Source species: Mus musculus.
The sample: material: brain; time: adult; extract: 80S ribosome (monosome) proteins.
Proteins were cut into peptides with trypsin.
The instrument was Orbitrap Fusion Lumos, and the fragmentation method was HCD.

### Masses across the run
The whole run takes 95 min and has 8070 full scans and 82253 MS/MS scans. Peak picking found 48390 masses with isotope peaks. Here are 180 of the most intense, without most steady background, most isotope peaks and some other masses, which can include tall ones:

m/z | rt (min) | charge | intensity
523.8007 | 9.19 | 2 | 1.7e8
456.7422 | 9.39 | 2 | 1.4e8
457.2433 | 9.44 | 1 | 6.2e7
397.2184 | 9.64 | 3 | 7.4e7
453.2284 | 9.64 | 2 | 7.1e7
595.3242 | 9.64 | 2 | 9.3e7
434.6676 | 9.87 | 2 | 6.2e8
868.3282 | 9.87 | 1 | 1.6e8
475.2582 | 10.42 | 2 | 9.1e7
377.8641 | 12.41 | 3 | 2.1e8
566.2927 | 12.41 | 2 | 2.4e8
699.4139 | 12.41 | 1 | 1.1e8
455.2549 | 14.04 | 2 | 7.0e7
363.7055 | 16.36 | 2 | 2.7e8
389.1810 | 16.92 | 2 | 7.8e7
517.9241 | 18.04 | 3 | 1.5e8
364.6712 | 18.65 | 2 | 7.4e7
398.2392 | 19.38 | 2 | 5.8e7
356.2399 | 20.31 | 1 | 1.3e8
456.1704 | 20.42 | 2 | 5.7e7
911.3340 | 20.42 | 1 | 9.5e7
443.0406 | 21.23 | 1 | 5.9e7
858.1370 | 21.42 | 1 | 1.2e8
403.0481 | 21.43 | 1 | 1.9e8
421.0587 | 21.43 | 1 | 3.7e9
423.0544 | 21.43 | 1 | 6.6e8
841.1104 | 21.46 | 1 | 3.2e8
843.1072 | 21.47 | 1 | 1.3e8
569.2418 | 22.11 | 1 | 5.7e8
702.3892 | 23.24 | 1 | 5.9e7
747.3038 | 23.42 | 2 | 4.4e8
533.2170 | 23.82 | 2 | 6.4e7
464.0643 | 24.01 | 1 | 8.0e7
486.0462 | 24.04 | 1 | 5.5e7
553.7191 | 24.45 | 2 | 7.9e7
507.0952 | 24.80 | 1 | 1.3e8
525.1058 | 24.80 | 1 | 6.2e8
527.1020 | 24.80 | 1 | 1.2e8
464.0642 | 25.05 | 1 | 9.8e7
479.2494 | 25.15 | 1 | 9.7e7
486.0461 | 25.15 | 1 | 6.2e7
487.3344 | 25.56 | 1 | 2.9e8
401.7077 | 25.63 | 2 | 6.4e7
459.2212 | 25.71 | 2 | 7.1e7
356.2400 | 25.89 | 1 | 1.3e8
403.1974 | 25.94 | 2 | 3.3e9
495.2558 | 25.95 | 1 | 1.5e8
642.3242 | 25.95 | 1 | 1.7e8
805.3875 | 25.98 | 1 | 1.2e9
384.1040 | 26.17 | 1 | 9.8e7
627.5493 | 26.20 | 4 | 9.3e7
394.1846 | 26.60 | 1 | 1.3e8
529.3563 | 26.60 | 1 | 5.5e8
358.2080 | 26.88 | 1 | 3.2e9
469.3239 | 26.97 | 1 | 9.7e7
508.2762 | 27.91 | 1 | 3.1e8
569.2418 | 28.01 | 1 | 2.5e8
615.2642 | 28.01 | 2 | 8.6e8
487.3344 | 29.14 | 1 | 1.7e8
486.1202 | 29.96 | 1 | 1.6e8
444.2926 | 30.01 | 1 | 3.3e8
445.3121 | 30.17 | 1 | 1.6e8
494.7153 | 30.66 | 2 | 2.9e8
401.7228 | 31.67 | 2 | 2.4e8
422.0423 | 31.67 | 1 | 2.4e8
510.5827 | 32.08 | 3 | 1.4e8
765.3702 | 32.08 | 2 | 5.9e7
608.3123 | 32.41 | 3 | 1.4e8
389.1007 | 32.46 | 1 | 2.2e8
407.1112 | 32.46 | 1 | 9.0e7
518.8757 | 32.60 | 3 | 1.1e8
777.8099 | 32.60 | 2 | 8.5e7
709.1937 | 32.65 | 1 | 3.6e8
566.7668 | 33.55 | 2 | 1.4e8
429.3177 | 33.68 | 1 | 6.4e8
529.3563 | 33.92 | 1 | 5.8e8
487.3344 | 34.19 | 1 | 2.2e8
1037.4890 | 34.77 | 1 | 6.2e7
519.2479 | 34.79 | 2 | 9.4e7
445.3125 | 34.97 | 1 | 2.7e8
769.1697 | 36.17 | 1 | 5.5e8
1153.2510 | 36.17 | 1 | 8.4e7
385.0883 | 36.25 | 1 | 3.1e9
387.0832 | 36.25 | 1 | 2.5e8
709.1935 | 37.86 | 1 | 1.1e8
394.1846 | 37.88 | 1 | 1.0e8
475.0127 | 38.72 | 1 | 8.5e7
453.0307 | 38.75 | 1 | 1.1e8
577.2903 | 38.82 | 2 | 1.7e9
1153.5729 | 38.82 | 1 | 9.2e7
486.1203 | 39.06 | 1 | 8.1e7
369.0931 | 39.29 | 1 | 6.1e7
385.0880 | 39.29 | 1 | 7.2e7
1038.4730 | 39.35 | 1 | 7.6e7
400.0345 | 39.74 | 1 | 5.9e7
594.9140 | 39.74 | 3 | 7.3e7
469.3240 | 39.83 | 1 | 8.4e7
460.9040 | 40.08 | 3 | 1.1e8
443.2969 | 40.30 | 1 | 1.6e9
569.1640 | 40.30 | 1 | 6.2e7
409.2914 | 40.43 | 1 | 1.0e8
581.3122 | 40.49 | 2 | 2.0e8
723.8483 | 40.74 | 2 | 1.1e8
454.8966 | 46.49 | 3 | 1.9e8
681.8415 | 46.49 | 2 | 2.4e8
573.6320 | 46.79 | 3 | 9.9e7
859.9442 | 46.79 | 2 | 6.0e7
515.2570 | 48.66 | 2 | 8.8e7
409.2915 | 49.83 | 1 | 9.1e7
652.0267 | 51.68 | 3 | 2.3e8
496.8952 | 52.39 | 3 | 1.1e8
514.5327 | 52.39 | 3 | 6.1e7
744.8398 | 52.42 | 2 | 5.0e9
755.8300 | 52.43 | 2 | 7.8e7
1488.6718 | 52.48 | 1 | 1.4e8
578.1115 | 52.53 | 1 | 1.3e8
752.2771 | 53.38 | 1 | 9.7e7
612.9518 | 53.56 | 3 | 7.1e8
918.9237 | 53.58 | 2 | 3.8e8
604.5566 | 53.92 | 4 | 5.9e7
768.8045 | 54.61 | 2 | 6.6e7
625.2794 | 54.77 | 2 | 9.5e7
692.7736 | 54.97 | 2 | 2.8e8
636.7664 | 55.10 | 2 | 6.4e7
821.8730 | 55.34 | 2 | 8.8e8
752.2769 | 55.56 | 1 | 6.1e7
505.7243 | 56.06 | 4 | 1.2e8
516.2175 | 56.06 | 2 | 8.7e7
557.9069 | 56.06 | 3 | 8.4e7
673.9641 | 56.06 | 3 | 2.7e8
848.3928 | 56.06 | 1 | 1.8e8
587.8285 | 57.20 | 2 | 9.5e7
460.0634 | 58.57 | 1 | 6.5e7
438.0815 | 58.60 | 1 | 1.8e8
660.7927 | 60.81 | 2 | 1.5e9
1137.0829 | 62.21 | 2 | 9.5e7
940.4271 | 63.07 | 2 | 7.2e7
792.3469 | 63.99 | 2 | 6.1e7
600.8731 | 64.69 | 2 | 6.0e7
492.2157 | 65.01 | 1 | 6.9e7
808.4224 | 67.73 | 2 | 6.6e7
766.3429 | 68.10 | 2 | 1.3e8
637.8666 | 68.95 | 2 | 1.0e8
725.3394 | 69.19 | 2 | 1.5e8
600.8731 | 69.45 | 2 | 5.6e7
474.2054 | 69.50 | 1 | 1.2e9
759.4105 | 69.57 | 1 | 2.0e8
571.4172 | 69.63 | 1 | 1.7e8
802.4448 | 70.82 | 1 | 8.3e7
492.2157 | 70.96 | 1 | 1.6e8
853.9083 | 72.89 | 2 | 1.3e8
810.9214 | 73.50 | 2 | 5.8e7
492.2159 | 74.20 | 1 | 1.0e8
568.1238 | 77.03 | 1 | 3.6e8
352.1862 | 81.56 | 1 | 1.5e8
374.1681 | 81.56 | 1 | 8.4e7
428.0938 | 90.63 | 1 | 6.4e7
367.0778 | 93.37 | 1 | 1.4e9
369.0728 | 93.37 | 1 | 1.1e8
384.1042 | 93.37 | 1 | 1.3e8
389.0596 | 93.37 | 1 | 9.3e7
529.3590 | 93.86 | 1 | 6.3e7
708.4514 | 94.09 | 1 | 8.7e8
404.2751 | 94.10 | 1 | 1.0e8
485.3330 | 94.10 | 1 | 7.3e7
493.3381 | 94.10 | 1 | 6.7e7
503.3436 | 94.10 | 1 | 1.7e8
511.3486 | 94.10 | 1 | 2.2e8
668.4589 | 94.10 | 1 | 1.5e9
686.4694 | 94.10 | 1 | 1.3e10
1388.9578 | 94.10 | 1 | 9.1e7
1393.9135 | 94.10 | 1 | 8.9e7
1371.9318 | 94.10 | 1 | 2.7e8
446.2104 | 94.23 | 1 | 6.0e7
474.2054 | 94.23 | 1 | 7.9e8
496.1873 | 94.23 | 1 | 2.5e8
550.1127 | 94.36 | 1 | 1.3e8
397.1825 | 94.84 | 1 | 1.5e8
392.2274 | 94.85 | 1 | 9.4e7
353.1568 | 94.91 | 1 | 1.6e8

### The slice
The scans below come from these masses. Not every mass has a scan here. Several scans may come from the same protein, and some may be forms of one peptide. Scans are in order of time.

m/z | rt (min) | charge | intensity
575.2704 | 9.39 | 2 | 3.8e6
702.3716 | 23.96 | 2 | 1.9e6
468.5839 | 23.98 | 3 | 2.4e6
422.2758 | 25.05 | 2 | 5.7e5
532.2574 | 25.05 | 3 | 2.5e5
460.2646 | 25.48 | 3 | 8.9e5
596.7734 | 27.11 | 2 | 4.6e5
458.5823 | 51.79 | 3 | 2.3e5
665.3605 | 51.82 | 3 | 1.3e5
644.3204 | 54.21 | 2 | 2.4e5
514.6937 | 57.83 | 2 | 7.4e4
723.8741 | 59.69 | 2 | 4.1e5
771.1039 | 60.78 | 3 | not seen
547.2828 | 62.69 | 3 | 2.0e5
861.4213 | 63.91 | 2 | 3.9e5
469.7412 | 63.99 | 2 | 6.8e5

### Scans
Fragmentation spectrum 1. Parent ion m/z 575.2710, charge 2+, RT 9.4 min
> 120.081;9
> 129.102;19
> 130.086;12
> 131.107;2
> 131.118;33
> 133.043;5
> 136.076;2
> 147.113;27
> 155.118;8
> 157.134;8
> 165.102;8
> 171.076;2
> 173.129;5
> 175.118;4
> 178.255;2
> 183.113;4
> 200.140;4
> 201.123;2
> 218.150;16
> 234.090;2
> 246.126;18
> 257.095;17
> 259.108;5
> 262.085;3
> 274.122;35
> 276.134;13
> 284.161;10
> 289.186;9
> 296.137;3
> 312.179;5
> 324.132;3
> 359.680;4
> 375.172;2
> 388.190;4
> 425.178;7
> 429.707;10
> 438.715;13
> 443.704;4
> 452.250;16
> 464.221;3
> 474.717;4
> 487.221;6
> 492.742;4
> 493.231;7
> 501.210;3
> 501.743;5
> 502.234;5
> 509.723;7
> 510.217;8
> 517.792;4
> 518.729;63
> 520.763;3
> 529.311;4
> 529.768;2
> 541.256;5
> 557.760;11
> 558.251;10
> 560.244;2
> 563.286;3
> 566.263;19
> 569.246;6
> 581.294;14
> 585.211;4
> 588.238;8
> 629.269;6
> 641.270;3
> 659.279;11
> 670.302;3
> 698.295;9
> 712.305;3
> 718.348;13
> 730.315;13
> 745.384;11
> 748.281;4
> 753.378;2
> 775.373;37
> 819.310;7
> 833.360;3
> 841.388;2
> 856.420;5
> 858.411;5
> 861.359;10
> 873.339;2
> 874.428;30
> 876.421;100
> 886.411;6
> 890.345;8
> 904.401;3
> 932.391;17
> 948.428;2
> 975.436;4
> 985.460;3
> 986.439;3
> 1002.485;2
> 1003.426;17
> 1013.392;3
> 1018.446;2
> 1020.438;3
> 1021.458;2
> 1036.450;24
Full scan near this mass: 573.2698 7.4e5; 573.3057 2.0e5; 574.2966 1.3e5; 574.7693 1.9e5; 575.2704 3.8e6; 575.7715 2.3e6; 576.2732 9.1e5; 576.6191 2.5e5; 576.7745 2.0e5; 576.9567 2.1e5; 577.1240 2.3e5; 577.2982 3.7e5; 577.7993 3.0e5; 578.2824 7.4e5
Leading candidate: LC(+57.02)TGHEYAAK
Match probability: 0.99
Fragment assignments: 129.10 is y1-H2O; 130.09 is y1-NH3; 133.04 is immonium C(cam); 136.08 is immonium Y; 147.11 is y1; 200.14 is y2-H2O; 201.12 is y2-NH3; 218.15 is y2; 234.09 is internal-C(+57.02)T-CO; 246.13 is a2; 262.09 is internal-C(+57.02)T; 274.12 is b2; 289.19 is y3; 296.14 is internal-TGH; 324.13 is internal-GHE; 359.68 is y6(2+); 375.17 is b3; 388.19 is y7(2+); 425.18 is internal-TGHE; 429.71 is y8-H2O(2+); 438.72 is y8(2+); 452.25 is y4; 501.21 is internal-HEYA; 509.72 is y9-H2O(2+); 510.22 is y9-NH3(2+); 518.73 is y9(2+); 541.26 is a5; 563.29 is y5-H2O; 566.26 is parent-H2O(2+); 569.25 is b5; 581.29 is y5; 670.30 is a6; 698.30 is b6; 718.35 is y6; 775.37 is y7; 833.36 is a7; 858.41 is y8-H2O; 861.36 is b7; 876.42 is y8; 904.40 is a8; 932.39 is b8; 975.44 is a9; 1003.43 is b9; 1018.45 is y9-H2O; 1036.45 is y9
Likely interfering peptide: FQESEERPK (2+), giving 276.13 is b2; 529.31 is y4; 745.38 is y6; 874.43 is y7; 1002.49 is y8

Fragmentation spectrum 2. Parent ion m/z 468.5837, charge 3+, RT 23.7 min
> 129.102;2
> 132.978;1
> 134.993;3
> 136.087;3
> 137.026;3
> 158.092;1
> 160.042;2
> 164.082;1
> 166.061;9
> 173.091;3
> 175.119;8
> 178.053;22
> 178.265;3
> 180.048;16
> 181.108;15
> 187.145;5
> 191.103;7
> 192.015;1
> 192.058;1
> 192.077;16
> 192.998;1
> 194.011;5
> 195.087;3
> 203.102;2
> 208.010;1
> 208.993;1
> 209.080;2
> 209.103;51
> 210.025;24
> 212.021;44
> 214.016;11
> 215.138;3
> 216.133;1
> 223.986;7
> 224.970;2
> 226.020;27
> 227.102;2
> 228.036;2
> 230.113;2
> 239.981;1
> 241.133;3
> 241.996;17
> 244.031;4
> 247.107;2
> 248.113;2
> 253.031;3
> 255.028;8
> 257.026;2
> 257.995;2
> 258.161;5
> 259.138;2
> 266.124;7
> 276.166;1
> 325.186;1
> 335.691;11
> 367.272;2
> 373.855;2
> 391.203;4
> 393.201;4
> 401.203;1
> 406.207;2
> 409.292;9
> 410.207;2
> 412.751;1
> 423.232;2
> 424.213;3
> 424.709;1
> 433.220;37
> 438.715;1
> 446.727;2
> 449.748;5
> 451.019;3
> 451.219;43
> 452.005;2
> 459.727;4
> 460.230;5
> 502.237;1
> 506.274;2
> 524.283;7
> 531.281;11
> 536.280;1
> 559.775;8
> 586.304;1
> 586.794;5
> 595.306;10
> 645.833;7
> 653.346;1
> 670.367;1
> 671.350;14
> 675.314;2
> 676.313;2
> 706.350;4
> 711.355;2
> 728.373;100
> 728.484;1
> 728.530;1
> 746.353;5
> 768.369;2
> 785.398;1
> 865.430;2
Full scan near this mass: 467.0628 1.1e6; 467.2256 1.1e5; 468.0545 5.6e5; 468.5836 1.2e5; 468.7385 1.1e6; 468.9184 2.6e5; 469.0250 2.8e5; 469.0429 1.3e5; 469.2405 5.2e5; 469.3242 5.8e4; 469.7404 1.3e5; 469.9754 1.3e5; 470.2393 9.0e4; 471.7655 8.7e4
Leading candidate: LTQYIDGQGRPR
Match probability: 0.90
Fragment assignments: 158.09 is y1-NH3; 175.12 is y1; 187.15 is a2; 215.14 is b2; 325.19 is b3-H2O; 335.69 is y6(2+); 393.20 is y7(2+); 449.75 is y8(2+); 531.28 is y9(2+); 586.30 is y10-H2O(2+); 586.79 is y10-NH3(2+); 595.31 is y10(2+); 645.83 is y11(2+); 653.35 is y6-NH3; 670.37 is y6; 768.37 is y7-NH3; 785.40 is y7
Likely interfering peptide: AHGFTFTR (2+), giving 209.10 is b2; 266.12 is b3; 276.17 is y2; 423.23 is y3; 524.28 is y4; 671.35 is y5; 728.37 is y6; 865.43 is y7

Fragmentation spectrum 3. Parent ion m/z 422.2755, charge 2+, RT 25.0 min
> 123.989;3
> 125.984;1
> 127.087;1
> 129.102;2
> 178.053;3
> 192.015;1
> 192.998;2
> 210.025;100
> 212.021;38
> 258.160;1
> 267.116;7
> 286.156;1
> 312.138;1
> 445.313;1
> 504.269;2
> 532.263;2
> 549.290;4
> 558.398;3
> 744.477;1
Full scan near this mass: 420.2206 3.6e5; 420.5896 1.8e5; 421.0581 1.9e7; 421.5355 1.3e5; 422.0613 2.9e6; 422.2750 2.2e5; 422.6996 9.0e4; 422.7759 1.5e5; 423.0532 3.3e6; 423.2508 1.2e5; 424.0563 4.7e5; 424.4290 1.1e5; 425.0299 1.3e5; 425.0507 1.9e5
Leading candidate: VWIGIKK
Match probability: 0.90
Fragment assignments: 129.10 is y1-H2O; 258.16 is a2; 286.16 is b2; 445.31 is y4; 558.40 is y5; 744.48 is y6

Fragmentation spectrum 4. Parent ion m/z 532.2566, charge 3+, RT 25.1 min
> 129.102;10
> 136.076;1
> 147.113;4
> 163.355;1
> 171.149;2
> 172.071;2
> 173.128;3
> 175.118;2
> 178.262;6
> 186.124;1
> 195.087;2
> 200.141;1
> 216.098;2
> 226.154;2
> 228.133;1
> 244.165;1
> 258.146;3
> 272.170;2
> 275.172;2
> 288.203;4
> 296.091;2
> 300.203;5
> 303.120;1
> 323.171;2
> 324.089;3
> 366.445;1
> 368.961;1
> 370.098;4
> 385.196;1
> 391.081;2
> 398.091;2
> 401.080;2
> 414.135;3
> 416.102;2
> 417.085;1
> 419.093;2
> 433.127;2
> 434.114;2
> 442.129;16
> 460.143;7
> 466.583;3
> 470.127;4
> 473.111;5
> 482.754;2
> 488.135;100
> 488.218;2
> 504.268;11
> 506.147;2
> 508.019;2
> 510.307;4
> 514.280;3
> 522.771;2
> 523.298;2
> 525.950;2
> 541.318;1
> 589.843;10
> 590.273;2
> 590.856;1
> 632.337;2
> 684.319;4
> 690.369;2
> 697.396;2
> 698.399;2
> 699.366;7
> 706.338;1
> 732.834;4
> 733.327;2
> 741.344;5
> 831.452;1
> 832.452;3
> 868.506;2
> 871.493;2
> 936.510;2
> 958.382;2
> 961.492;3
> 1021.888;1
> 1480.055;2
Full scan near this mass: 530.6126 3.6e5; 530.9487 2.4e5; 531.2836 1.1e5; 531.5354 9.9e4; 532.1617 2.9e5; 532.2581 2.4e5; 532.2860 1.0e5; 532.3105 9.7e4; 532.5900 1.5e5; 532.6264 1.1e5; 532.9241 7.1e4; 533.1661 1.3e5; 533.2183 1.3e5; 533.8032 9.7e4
Leading candidate: INGMSMETVNKDQK
Match probability: 0.90
Fragment assignments: 129.10 is y1-H2O; 147.11 is y1; 200.14 is a2; 228.13 is b2; 258.15 is y2-NH3; 275.17 is y2; 632.34 is y5; 684.32 is y12(2+); 732.83 is y13-NH3(2+); 741.34 is y13(2+); 832.45 is y7; 961.49 is y8

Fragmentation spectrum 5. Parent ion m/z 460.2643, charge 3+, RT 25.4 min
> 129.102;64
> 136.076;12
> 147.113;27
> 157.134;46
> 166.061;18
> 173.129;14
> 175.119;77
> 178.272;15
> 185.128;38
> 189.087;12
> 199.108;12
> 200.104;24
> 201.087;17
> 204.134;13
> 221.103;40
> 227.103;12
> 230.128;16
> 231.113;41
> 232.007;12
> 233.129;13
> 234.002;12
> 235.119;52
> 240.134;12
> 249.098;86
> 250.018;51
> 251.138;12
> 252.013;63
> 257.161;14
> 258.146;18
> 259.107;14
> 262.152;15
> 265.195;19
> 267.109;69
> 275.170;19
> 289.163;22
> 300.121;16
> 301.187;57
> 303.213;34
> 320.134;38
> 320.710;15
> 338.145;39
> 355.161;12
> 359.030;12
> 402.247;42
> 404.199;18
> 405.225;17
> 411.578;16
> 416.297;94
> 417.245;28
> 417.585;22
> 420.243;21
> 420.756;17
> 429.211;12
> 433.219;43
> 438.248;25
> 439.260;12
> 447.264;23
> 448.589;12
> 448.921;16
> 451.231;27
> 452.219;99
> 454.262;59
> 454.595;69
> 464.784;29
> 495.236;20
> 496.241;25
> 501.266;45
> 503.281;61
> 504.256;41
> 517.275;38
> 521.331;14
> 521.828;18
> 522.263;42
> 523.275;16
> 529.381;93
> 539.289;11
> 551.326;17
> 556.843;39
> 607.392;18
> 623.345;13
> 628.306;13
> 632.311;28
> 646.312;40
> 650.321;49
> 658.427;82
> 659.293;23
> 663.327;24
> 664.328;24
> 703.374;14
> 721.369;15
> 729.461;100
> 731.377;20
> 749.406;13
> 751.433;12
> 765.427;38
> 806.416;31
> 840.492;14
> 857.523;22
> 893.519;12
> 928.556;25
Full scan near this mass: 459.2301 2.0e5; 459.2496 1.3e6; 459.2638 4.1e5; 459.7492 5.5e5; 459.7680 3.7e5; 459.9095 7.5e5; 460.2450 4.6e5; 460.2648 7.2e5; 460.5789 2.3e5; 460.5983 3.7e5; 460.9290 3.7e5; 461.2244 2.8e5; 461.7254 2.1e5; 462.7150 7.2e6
Leading candidate: EHALAQAELLKR
Match probability: 0.99
Fragment assignments: 157.13 is internal-AL-CO; 175.12 is y1; 185.13 is internal-AL; 200.10 is internal-AQ; 201.09 is internal-AE; 249.10 is b2-H2O; 265.20 is y4(2+); 267.11 is b2; 303.21 is y2; 320.13 is b3-H2O; 320.71 is y5-H2O(2+); 338.15 is b3; 416.30 is y3; 420.76 is y7-NH3(2+); 433.22 is b4-H2O; 451.23 is b4; 454.26 is parent-H2O(3+); 454.60 is parent-NH3(3+); 464.78 is y8(2+); 504.26 is b5-H2O; 521.33 is y9(2+); 522.26 is b5; 529.38 is y4; 556.84 is y10(2+); 632.31 is b6-H2O; 650.32 is b6; 658.43 is y5; 721.37 is b7; 729.46 is y6; 840.49 is y7-NH3; 857.52 is y7; 928.56 is y8
Likely interfering peptide: KQM(+15.99)VIDVLHPGK (3+), giving 147.11 is y1; 204.13 is y2; 257.16 is b2; 301.19 is y3; 404.20 is b3; 438.25 is y4; 551.33 is y5; 731.38 is b6; 765.43 is y7

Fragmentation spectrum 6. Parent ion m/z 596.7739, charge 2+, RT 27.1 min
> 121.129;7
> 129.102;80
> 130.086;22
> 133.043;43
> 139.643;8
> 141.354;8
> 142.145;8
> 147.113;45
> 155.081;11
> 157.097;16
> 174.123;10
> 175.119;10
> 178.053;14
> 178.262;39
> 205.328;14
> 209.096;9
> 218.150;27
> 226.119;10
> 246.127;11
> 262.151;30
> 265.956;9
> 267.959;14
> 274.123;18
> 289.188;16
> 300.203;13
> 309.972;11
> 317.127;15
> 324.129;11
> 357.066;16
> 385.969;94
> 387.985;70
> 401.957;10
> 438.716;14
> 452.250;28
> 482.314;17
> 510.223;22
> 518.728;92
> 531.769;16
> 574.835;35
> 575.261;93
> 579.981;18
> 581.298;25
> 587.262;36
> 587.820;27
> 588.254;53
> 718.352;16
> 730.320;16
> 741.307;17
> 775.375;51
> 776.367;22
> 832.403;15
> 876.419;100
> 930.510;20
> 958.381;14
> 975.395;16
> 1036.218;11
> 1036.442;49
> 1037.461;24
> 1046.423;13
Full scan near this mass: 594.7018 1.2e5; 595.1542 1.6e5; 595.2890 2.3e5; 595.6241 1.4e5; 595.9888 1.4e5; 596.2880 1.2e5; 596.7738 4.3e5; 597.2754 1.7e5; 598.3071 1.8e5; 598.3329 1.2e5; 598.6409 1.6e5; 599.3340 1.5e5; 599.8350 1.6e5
Compared with scan 1, this peptide measures about 43.01 Da heavier. Recurring here: that scan's y4, y5, y6, y7, y8, y8(2+), y9 and y9(2+). Moved by the same mass: scan 1's b2 to 317.13, b6 to 741.31, b8 to 975.40, b9 to 1046.42.
Leading candidate: (+43.01)-LC(+57.02)TGHEYAAK
Match probability: 0.85
Fragment assignments: 129.10 is a1; 130.09 is y1-NH3; 133.04 is immonium C(cam); 147.11 is y1; 157.10 is b1; 218.15 is y2; 289.19 is y3; 317.13 is b2; 324.13 is internal-GHE; 438.72 is y8(2+); 452.25 is y4; 510.22 is y9-NH3(2+); 518.73 is y9(2+); 581.30 is y5; 588.25 is parent-NH3(2+); 718.35 is y6; 741.31 is b6; 775.38 is y7; 876.42 is y8; 975.40 is b8; 1036.44 is y9; 1046.42 is b9

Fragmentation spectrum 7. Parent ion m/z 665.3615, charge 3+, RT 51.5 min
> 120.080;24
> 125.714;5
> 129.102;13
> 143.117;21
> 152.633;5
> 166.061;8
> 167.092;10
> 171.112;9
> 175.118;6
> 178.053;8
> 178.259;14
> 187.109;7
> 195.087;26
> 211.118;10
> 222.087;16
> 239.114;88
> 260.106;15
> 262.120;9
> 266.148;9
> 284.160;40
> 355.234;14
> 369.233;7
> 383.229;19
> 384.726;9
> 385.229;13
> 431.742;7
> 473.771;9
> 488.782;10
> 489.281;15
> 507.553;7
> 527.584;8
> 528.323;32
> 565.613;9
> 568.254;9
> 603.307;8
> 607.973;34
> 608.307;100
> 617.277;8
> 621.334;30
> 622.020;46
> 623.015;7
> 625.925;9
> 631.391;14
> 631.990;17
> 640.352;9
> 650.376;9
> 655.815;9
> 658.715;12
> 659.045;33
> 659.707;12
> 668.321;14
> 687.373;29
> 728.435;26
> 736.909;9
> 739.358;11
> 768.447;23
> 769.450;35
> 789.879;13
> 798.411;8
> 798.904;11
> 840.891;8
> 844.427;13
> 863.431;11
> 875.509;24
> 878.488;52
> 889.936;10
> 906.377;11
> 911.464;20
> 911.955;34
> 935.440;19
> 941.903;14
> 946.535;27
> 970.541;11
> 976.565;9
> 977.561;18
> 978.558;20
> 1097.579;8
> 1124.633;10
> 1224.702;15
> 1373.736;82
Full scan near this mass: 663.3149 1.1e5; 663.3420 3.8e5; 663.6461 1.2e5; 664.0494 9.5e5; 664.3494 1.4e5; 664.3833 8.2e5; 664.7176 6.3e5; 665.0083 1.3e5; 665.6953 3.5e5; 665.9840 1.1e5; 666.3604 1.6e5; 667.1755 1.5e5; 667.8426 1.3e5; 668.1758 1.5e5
Leading candidate: THPSVVPGC(+57.02)IAFSLPQRK
Match probability: 0.90
Fragment assignments: 120.08 is immonium F; 129.10 is y1-H2O; 211.12 is a2; 239.11 is b2; 266.15 is internal-PSV-H2O; 284.16 is internal-PSV; 383.23 is internal-PSVV; 473.77 is y8(2+); 528.32 is y4; 621.33 is b6; 668.32 is b13-H2O(2+); 687.37 is y12(2+); 728.44 is y6; 736.91 is y13(2+); 875.51 is y7; 878.49 is y16(2+); 935.44 is b9; 946.54 is y8; 1373.74 is y12

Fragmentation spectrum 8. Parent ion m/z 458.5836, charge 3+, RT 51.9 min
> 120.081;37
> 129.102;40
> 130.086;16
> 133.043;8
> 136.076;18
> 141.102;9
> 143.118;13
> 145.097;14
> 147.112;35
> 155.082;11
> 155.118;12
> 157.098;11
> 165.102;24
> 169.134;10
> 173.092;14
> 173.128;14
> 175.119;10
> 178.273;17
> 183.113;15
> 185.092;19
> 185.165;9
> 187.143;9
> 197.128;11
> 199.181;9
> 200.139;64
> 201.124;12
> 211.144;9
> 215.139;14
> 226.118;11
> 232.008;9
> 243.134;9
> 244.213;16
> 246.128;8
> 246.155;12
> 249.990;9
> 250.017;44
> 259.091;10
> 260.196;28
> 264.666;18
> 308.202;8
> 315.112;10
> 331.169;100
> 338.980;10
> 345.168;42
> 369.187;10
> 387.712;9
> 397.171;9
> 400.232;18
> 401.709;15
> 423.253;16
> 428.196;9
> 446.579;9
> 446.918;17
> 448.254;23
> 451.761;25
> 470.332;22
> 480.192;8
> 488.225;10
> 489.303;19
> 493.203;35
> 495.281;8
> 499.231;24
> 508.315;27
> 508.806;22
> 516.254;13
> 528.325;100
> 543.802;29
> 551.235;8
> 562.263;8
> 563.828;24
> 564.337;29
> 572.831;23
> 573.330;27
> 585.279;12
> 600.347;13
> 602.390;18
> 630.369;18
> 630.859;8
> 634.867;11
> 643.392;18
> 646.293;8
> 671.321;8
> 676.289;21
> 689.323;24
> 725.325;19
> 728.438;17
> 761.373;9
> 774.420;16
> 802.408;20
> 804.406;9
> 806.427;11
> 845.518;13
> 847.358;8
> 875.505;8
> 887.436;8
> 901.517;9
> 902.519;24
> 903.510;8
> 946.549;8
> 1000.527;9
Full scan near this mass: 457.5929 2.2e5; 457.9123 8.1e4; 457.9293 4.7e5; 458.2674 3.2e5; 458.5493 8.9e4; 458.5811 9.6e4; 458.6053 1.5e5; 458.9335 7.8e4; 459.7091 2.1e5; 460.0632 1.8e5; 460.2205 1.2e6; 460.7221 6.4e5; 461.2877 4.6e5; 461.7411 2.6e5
Against scan 7, this peptide measures about 620.33 Da lighter. The peaks in common include scan 7's y4, y6, y7 and y8. Shifted by that mass: that scan's b9 to 315.11 (b3 here).
Leading candidate: PGC(+57.02)IAFSLPQRK
Match probability: 0.99
Fragment assignments: 120.08 is immonium F; 129.10 is y1-H2O; 130.09 is y1-NH3; 133.04 is immonium C(cam); 147.11 is y1; 155.08 is b2; 264.67 is y4(2+); 315.11 is b3; 428.20 is b4; 499.23 is b5; 528.33 is y4; 646.29 is b6; 728.44 is y6; 875.51 is y7; 946.55 is y8

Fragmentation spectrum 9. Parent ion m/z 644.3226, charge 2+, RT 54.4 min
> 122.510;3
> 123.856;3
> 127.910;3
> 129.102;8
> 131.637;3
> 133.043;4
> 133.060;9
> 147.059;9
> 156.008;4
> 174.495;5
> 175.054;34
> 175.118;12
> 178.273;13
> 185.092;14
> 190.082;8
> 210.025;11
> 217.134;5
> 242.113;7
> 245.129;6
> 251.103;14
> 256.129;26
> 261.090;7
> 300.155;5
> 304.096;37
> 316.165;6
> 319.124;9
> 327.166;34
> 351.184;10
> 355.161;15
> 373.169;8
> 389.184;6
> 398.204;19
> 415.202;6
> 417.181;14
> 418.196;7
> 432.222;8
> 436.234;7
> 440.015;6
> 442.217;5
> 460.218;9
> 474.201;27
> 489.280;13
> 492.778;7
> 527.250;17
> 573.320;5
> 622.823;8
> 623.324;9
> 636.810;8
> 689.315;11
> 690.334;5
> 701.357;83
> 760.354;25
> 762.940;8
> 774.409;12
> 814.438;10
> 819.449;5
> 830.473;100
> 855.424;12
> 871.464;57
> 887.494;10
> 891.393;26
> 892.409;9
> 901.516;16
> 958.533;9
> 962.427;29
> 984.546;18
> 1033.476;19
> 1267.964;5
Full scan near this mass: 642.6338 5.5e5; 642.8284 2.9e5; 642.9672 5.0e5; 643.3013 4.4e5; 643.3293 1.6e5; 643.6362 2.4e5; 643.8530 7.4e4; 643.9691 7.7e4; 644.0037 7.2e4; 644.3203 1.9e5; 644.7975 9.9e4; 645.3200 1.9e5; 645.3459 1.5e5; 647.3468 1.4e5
Leading candidate: (+43.01)-MEIGLPDEKGR
Match probability: 0.90
Fragment assignments: 147.06 is a1; 175.05 is b1; 175.12 is y1; 300.16 is internal-EIG; 304.10 is b2; 351.18 is y6(2+); 389.18 is a3; 417.18 is b3; 436.23 is y8(2+); 474.20 is b4; 489.28 is y4; 492.78 is y9(2+); 527.25 is internal-PDEKG; 701.36 is y6; 814.44 is y7; 871.46 is y8; 984.55 is y9

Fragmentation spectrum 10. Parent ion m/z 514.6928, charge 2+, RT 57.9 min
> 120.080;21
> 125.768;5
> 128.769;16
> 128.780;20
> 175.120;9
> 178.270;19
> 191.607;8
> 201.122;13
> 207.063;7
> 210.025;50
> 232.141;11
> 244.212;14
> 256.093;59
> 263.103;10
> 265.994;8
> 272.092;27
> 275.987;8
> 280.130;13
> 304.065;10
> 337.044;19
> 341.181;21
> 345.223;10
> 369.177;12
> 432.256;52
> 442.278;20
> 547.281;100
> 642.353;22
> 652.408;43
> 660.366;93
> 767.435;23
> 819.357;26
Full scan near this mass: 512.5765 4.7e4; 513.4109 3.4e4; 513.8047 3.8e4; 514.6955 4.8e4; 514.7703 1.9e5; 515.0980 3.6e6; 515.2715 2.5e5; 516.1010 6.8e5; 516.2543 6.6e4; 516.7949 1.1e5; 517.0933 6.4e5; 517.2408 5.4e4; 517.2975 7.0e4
Leading candidate: not identified

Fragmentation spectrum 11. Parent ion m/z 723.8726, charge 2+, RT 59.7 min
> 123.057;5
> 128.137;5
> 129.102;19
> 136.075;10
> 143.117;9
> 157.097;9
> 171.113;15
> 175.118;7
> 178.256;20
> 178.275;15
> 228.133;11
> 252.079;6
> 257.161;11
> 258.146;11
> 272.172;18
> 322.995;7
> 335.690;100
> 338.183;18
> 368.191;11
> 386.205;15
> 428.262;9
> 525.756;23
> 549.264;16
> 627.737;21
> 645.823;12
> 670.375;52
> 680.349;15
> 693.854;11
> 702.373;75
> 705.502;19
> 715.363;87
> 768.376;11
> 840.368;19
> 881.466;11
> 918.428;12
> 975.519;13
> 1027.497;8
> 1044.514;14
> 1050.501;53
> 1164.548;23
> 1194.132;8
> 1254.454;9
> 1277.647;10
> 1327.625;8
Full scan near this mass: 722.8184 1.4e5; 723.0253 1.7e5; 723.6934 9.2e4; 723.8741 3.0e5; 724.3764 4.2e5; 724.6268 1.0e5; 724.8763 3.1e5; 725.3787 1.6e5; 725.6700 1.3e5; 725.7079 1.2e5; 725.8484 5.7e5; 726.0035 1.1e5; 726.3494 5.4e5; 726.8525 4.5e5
Relative to scan 2, the neutral mass is about 43.00 Da heavier. The peaks in common include that scan's y1, y6, y6(2+) and y11(2+). Shifted by that mass: that scan's b2 to 258.15.
Leading candidate: (+43.01)-LTQYIDGQGRPR
Match probability: 0.90
Fragment assignments: 129.10 is a1; 136.08 is immonium Y; 157.10 is b1; 175.12 is y1; 258.15 is b2; 272.17 is y2; 335.69 is y6(2+); 368.19 is b3-H2O; 386.21 is b3; 549.26 is b4; 645.82 is y11(2+); 670.38 is y6; 715.36 is parent-NH3(2+); 768.38 is y7-NH3; 881.47 is y8-NH3; 1044.51 is y9-NH3

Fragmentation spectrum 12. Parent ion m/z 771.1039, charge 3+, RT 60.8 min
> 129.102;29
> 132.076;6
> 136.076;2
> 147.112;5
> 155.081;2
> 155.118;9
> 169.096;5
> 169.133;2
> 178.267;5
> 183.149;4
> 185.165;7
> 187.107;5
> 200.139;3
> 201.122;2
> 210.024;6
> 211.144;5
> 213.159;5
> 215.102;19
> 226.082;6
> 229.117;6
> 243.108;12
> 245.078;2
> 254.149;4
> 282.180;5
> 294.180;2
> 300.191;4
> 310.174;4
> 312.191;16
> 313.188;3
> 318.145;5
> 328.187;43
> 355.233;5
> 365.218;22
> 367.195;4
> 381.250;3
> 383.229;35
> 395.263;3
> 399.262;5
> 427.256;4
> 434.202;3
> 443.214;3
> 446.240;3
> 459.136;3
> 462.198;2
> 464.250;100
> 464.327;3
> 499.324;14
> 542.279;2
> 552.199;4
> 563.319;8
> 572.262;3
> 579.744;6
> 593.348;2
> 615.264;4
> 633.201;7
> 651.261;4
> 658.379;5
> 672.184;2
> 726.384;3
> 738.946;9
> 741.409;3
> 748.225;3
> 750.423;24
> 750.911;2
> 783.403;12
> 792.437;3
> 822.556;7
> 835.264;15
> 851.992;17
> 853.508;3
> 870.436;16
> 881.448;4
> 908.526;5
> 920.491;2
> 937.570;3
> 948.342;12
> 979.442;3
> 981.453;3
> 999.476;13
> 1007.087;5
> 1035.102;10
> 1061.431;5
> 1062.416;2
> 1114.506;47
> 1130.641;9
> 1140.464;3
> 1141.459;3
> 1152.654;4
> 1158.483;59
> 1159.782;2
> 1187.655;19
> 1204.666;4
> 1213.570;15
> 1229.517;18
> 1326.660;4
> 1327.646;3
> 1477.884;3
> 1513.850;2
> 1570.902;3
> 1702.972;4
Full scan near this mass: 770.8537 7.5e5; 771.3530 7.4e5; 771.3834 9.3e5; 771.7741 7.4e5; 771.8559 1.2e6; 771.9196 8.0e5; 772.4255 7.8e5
Leading candidate: NQGPVIPEPVKSQDPIIPALAK
Match probability: 0.90
Fragment assignments: 129.10 is y1-H2O; 147.11 is y1; 200.14 is y2-H2O; 201.12 is y2-NH3; 226.08 is b2-NH3; 243.11 is b2; 499.32 is y5; 738.95 is y14(2+); 822.56 is y8; 851.99 is y16(2+); 908.53 is y17(2+); 937.57 is y9; 1035.10 is y20(2+); 1152.65 is y11; 1702.97 is y16

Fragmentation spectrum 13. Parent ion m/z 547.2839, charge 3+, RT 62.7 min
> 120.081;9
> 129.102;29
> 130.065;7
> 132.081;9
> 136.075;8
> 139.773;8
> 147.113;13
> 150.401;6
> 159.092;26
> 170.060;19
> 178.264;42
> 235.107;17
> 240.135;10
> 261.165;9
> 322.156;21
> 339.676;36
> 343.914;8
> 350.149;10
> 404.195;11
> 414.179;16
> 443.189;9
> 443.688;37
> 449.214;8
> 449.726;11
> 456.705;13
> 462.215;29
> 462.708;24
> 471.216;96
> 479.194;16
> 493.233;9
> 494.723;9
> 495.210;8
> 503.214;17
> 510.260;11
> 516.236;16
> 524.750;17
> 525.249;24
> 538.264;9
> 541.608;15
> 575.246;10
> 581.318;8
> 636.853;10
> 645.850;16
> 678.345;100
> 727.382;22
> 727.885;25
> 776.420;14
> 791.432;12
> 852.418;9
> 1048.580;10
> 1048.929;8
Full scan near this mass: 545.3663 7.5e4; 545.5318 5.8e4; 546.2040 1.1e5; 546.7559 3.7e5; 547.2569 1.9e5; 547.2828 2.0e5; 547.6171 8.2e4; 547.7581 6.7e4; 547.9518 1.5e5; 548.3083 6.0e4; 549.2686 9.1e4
Leading candidate: WYEIEKIPASFEK
Match probability: 0.99
Fragment assignments: 120.08 is immonium F; 129.10 is y1-H2O; 136.08 is immonium Y; 147.11 is y1; 159.09 is immonium W; 322.16 is a2; 339.68 is y6(2+); 350.15 is b2; 479.19 is b3; 493.23 is y4-NH3; 510.26 is y4; 541.61 is parent-NH3(3+); 636.85 is y11-H2O(2+); 645.85 is y11(2+); 678.35 is y6; 727.38 is y12(2+); 727.89 is y12(2+)+i; 791.43 is y7; 1048.58 is y9

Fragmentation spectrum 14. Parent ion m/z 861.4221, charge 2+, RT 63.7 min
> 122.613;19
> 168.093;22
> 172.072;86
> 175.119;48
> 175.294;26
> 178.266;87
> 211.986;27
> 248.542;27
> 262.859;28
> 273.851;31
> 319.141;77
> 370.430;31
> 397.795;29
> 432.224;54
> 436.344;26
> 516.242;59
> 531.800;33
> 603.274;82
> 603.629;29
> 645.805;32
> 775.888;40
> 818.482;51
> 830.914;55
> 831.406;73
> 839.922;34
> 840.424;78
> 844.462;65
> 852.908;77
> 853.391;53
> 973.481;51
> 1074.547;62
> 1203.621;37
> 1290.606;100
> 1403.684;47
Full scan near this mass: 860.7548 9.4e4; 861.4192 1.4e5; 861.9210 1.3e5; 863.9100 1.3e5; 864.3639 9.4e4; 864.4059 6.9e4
Leading candidate: (+43.01)-QFLSETEKLSPEDR
Match probability: 0.90
Fragment assignments: 172.07 is b1; 175.12 is y1; 319.14 is b2; 432.22 is b3; 516.24 is y4; 603.27 is y5; 645.81 is y11(2+); 775.89 is y13(2+); 844.46 is y7; 852.91 is parent-NH3(2+); 973.48 is y8; 1074.55 is y9; 1290.61 is y11; 1403.68 is y12

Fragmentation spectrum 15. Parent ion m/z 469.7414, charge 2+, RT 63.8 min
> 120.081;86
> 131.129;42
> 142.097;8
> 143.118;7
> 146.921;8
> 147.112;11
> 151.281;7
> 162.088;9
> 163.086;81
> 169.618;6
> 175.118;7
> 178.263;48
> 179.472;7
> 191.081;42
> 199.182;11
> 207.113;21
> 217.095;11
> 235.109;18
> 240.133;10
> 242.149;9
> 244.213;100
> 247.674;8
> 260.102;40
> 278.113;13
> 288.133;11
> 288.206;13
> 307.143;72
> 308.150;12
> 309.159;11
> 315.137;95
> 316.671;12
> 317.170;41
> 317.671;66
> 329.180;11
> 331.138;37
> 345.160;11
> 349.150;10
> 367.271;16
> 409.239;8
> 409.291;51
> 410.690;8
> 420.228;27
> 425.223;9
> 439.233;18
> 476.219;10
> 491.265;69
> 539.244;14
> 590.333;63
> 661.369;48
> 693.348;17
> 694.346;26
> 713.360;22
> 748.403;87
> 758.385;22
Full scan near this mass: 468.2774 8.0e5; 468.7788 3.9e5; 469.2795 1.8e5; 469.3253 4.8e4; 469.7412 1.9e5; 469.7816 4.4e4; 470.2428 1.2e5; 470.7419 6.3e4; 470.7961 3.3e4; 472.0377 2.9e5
Leading candidate: (+43.01)-FSAVALC(+57.02)K
Match probability: 0.90
Fragment assignments: 120.08 is immonium F; 147.11 is y1; 163.09 is a1; 191.08 is b1; 242.15 is internal-AVA; 260.10 is b2-H2O; 278.11 is b2; 307.14 is y2; 329.18 is internal-SAVA; 331.14 is b3-H2O; 345.16 is internal-ALC(+57.02); 349.15 is b3; 420.23 is y3; 491.27 is y4; 590.33 is y5; 661.37 is y6; 748.40 is y7

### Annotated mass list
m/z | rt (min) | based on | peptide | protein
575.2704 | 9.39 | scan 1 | LC(+57.02)TGHEYAAK | Camk2b
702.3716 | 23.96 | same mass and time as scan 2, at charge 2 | LTQYIDGQGRPR | Camk2b (or a close relative)
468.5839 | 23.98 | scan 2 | LTQYIDGQGRPR | Camk2b (or a close relative)
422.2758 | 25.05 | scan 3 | VWIGIKK | Nsf
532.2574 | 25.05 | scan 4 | INGMSMETVNKDQK | L1cam
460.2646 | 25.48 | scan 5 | EHALAQAELLKR | Scamp1
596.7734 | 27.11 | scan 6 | (+43.01)-LC(+57.02)TGHEYAAK | Camk2b
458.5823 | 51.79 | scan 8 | PGC(+57.02)IAFSLPQRK | Nsf
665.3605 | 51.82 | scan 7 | THPSVVPGC(+57.02)IAFSLPQRK | Nsf
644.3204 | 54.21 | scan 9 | (+43.01)-MEIGLPDEKGR | Nsf
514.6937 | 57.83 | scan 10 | unassigned | -
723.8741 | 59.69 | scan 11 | (+43.01)-LTQYIDGQGRPR | Camk2b (or a close relative)
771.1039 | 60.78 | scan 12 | NQGPVIPEPVKSQDPIIPALAK | Map6
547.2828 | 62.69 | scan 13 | WYEIEKIPASFEK | Apod
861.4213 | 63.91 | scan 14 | (+43.01)-QFLSETEKLSPEDR | Uchl1
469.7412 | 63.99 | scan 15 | (+43.01)-FSAVALC(+57.02)K | Uchl1

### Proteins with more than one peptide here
- Scans 1, 2, 6 and 11: 2 peptides of Calcium/calmodulin-dependent protein kinase type II subunit beta (Camk2b, P28652). These scans cover residues 34-43 and 498-509 of its 542 residues. 1 of the peptides could also come from a close relative.
- Scans 3, 7, 8 and 9: 4 peptides of Vesicle-fusing ATPase (Nsf, P46460). These scans cover residues 51-68, 393-403 and 703-709 of its 744 residues.
- Scans 14 and 15: 2 peptides of Ubiquitin carboxyl-terminal hydrolase isozyme L1 (Uchl1, Q9R0P9). These scans cover residues 116-129 and 214-221 of its 223 residues.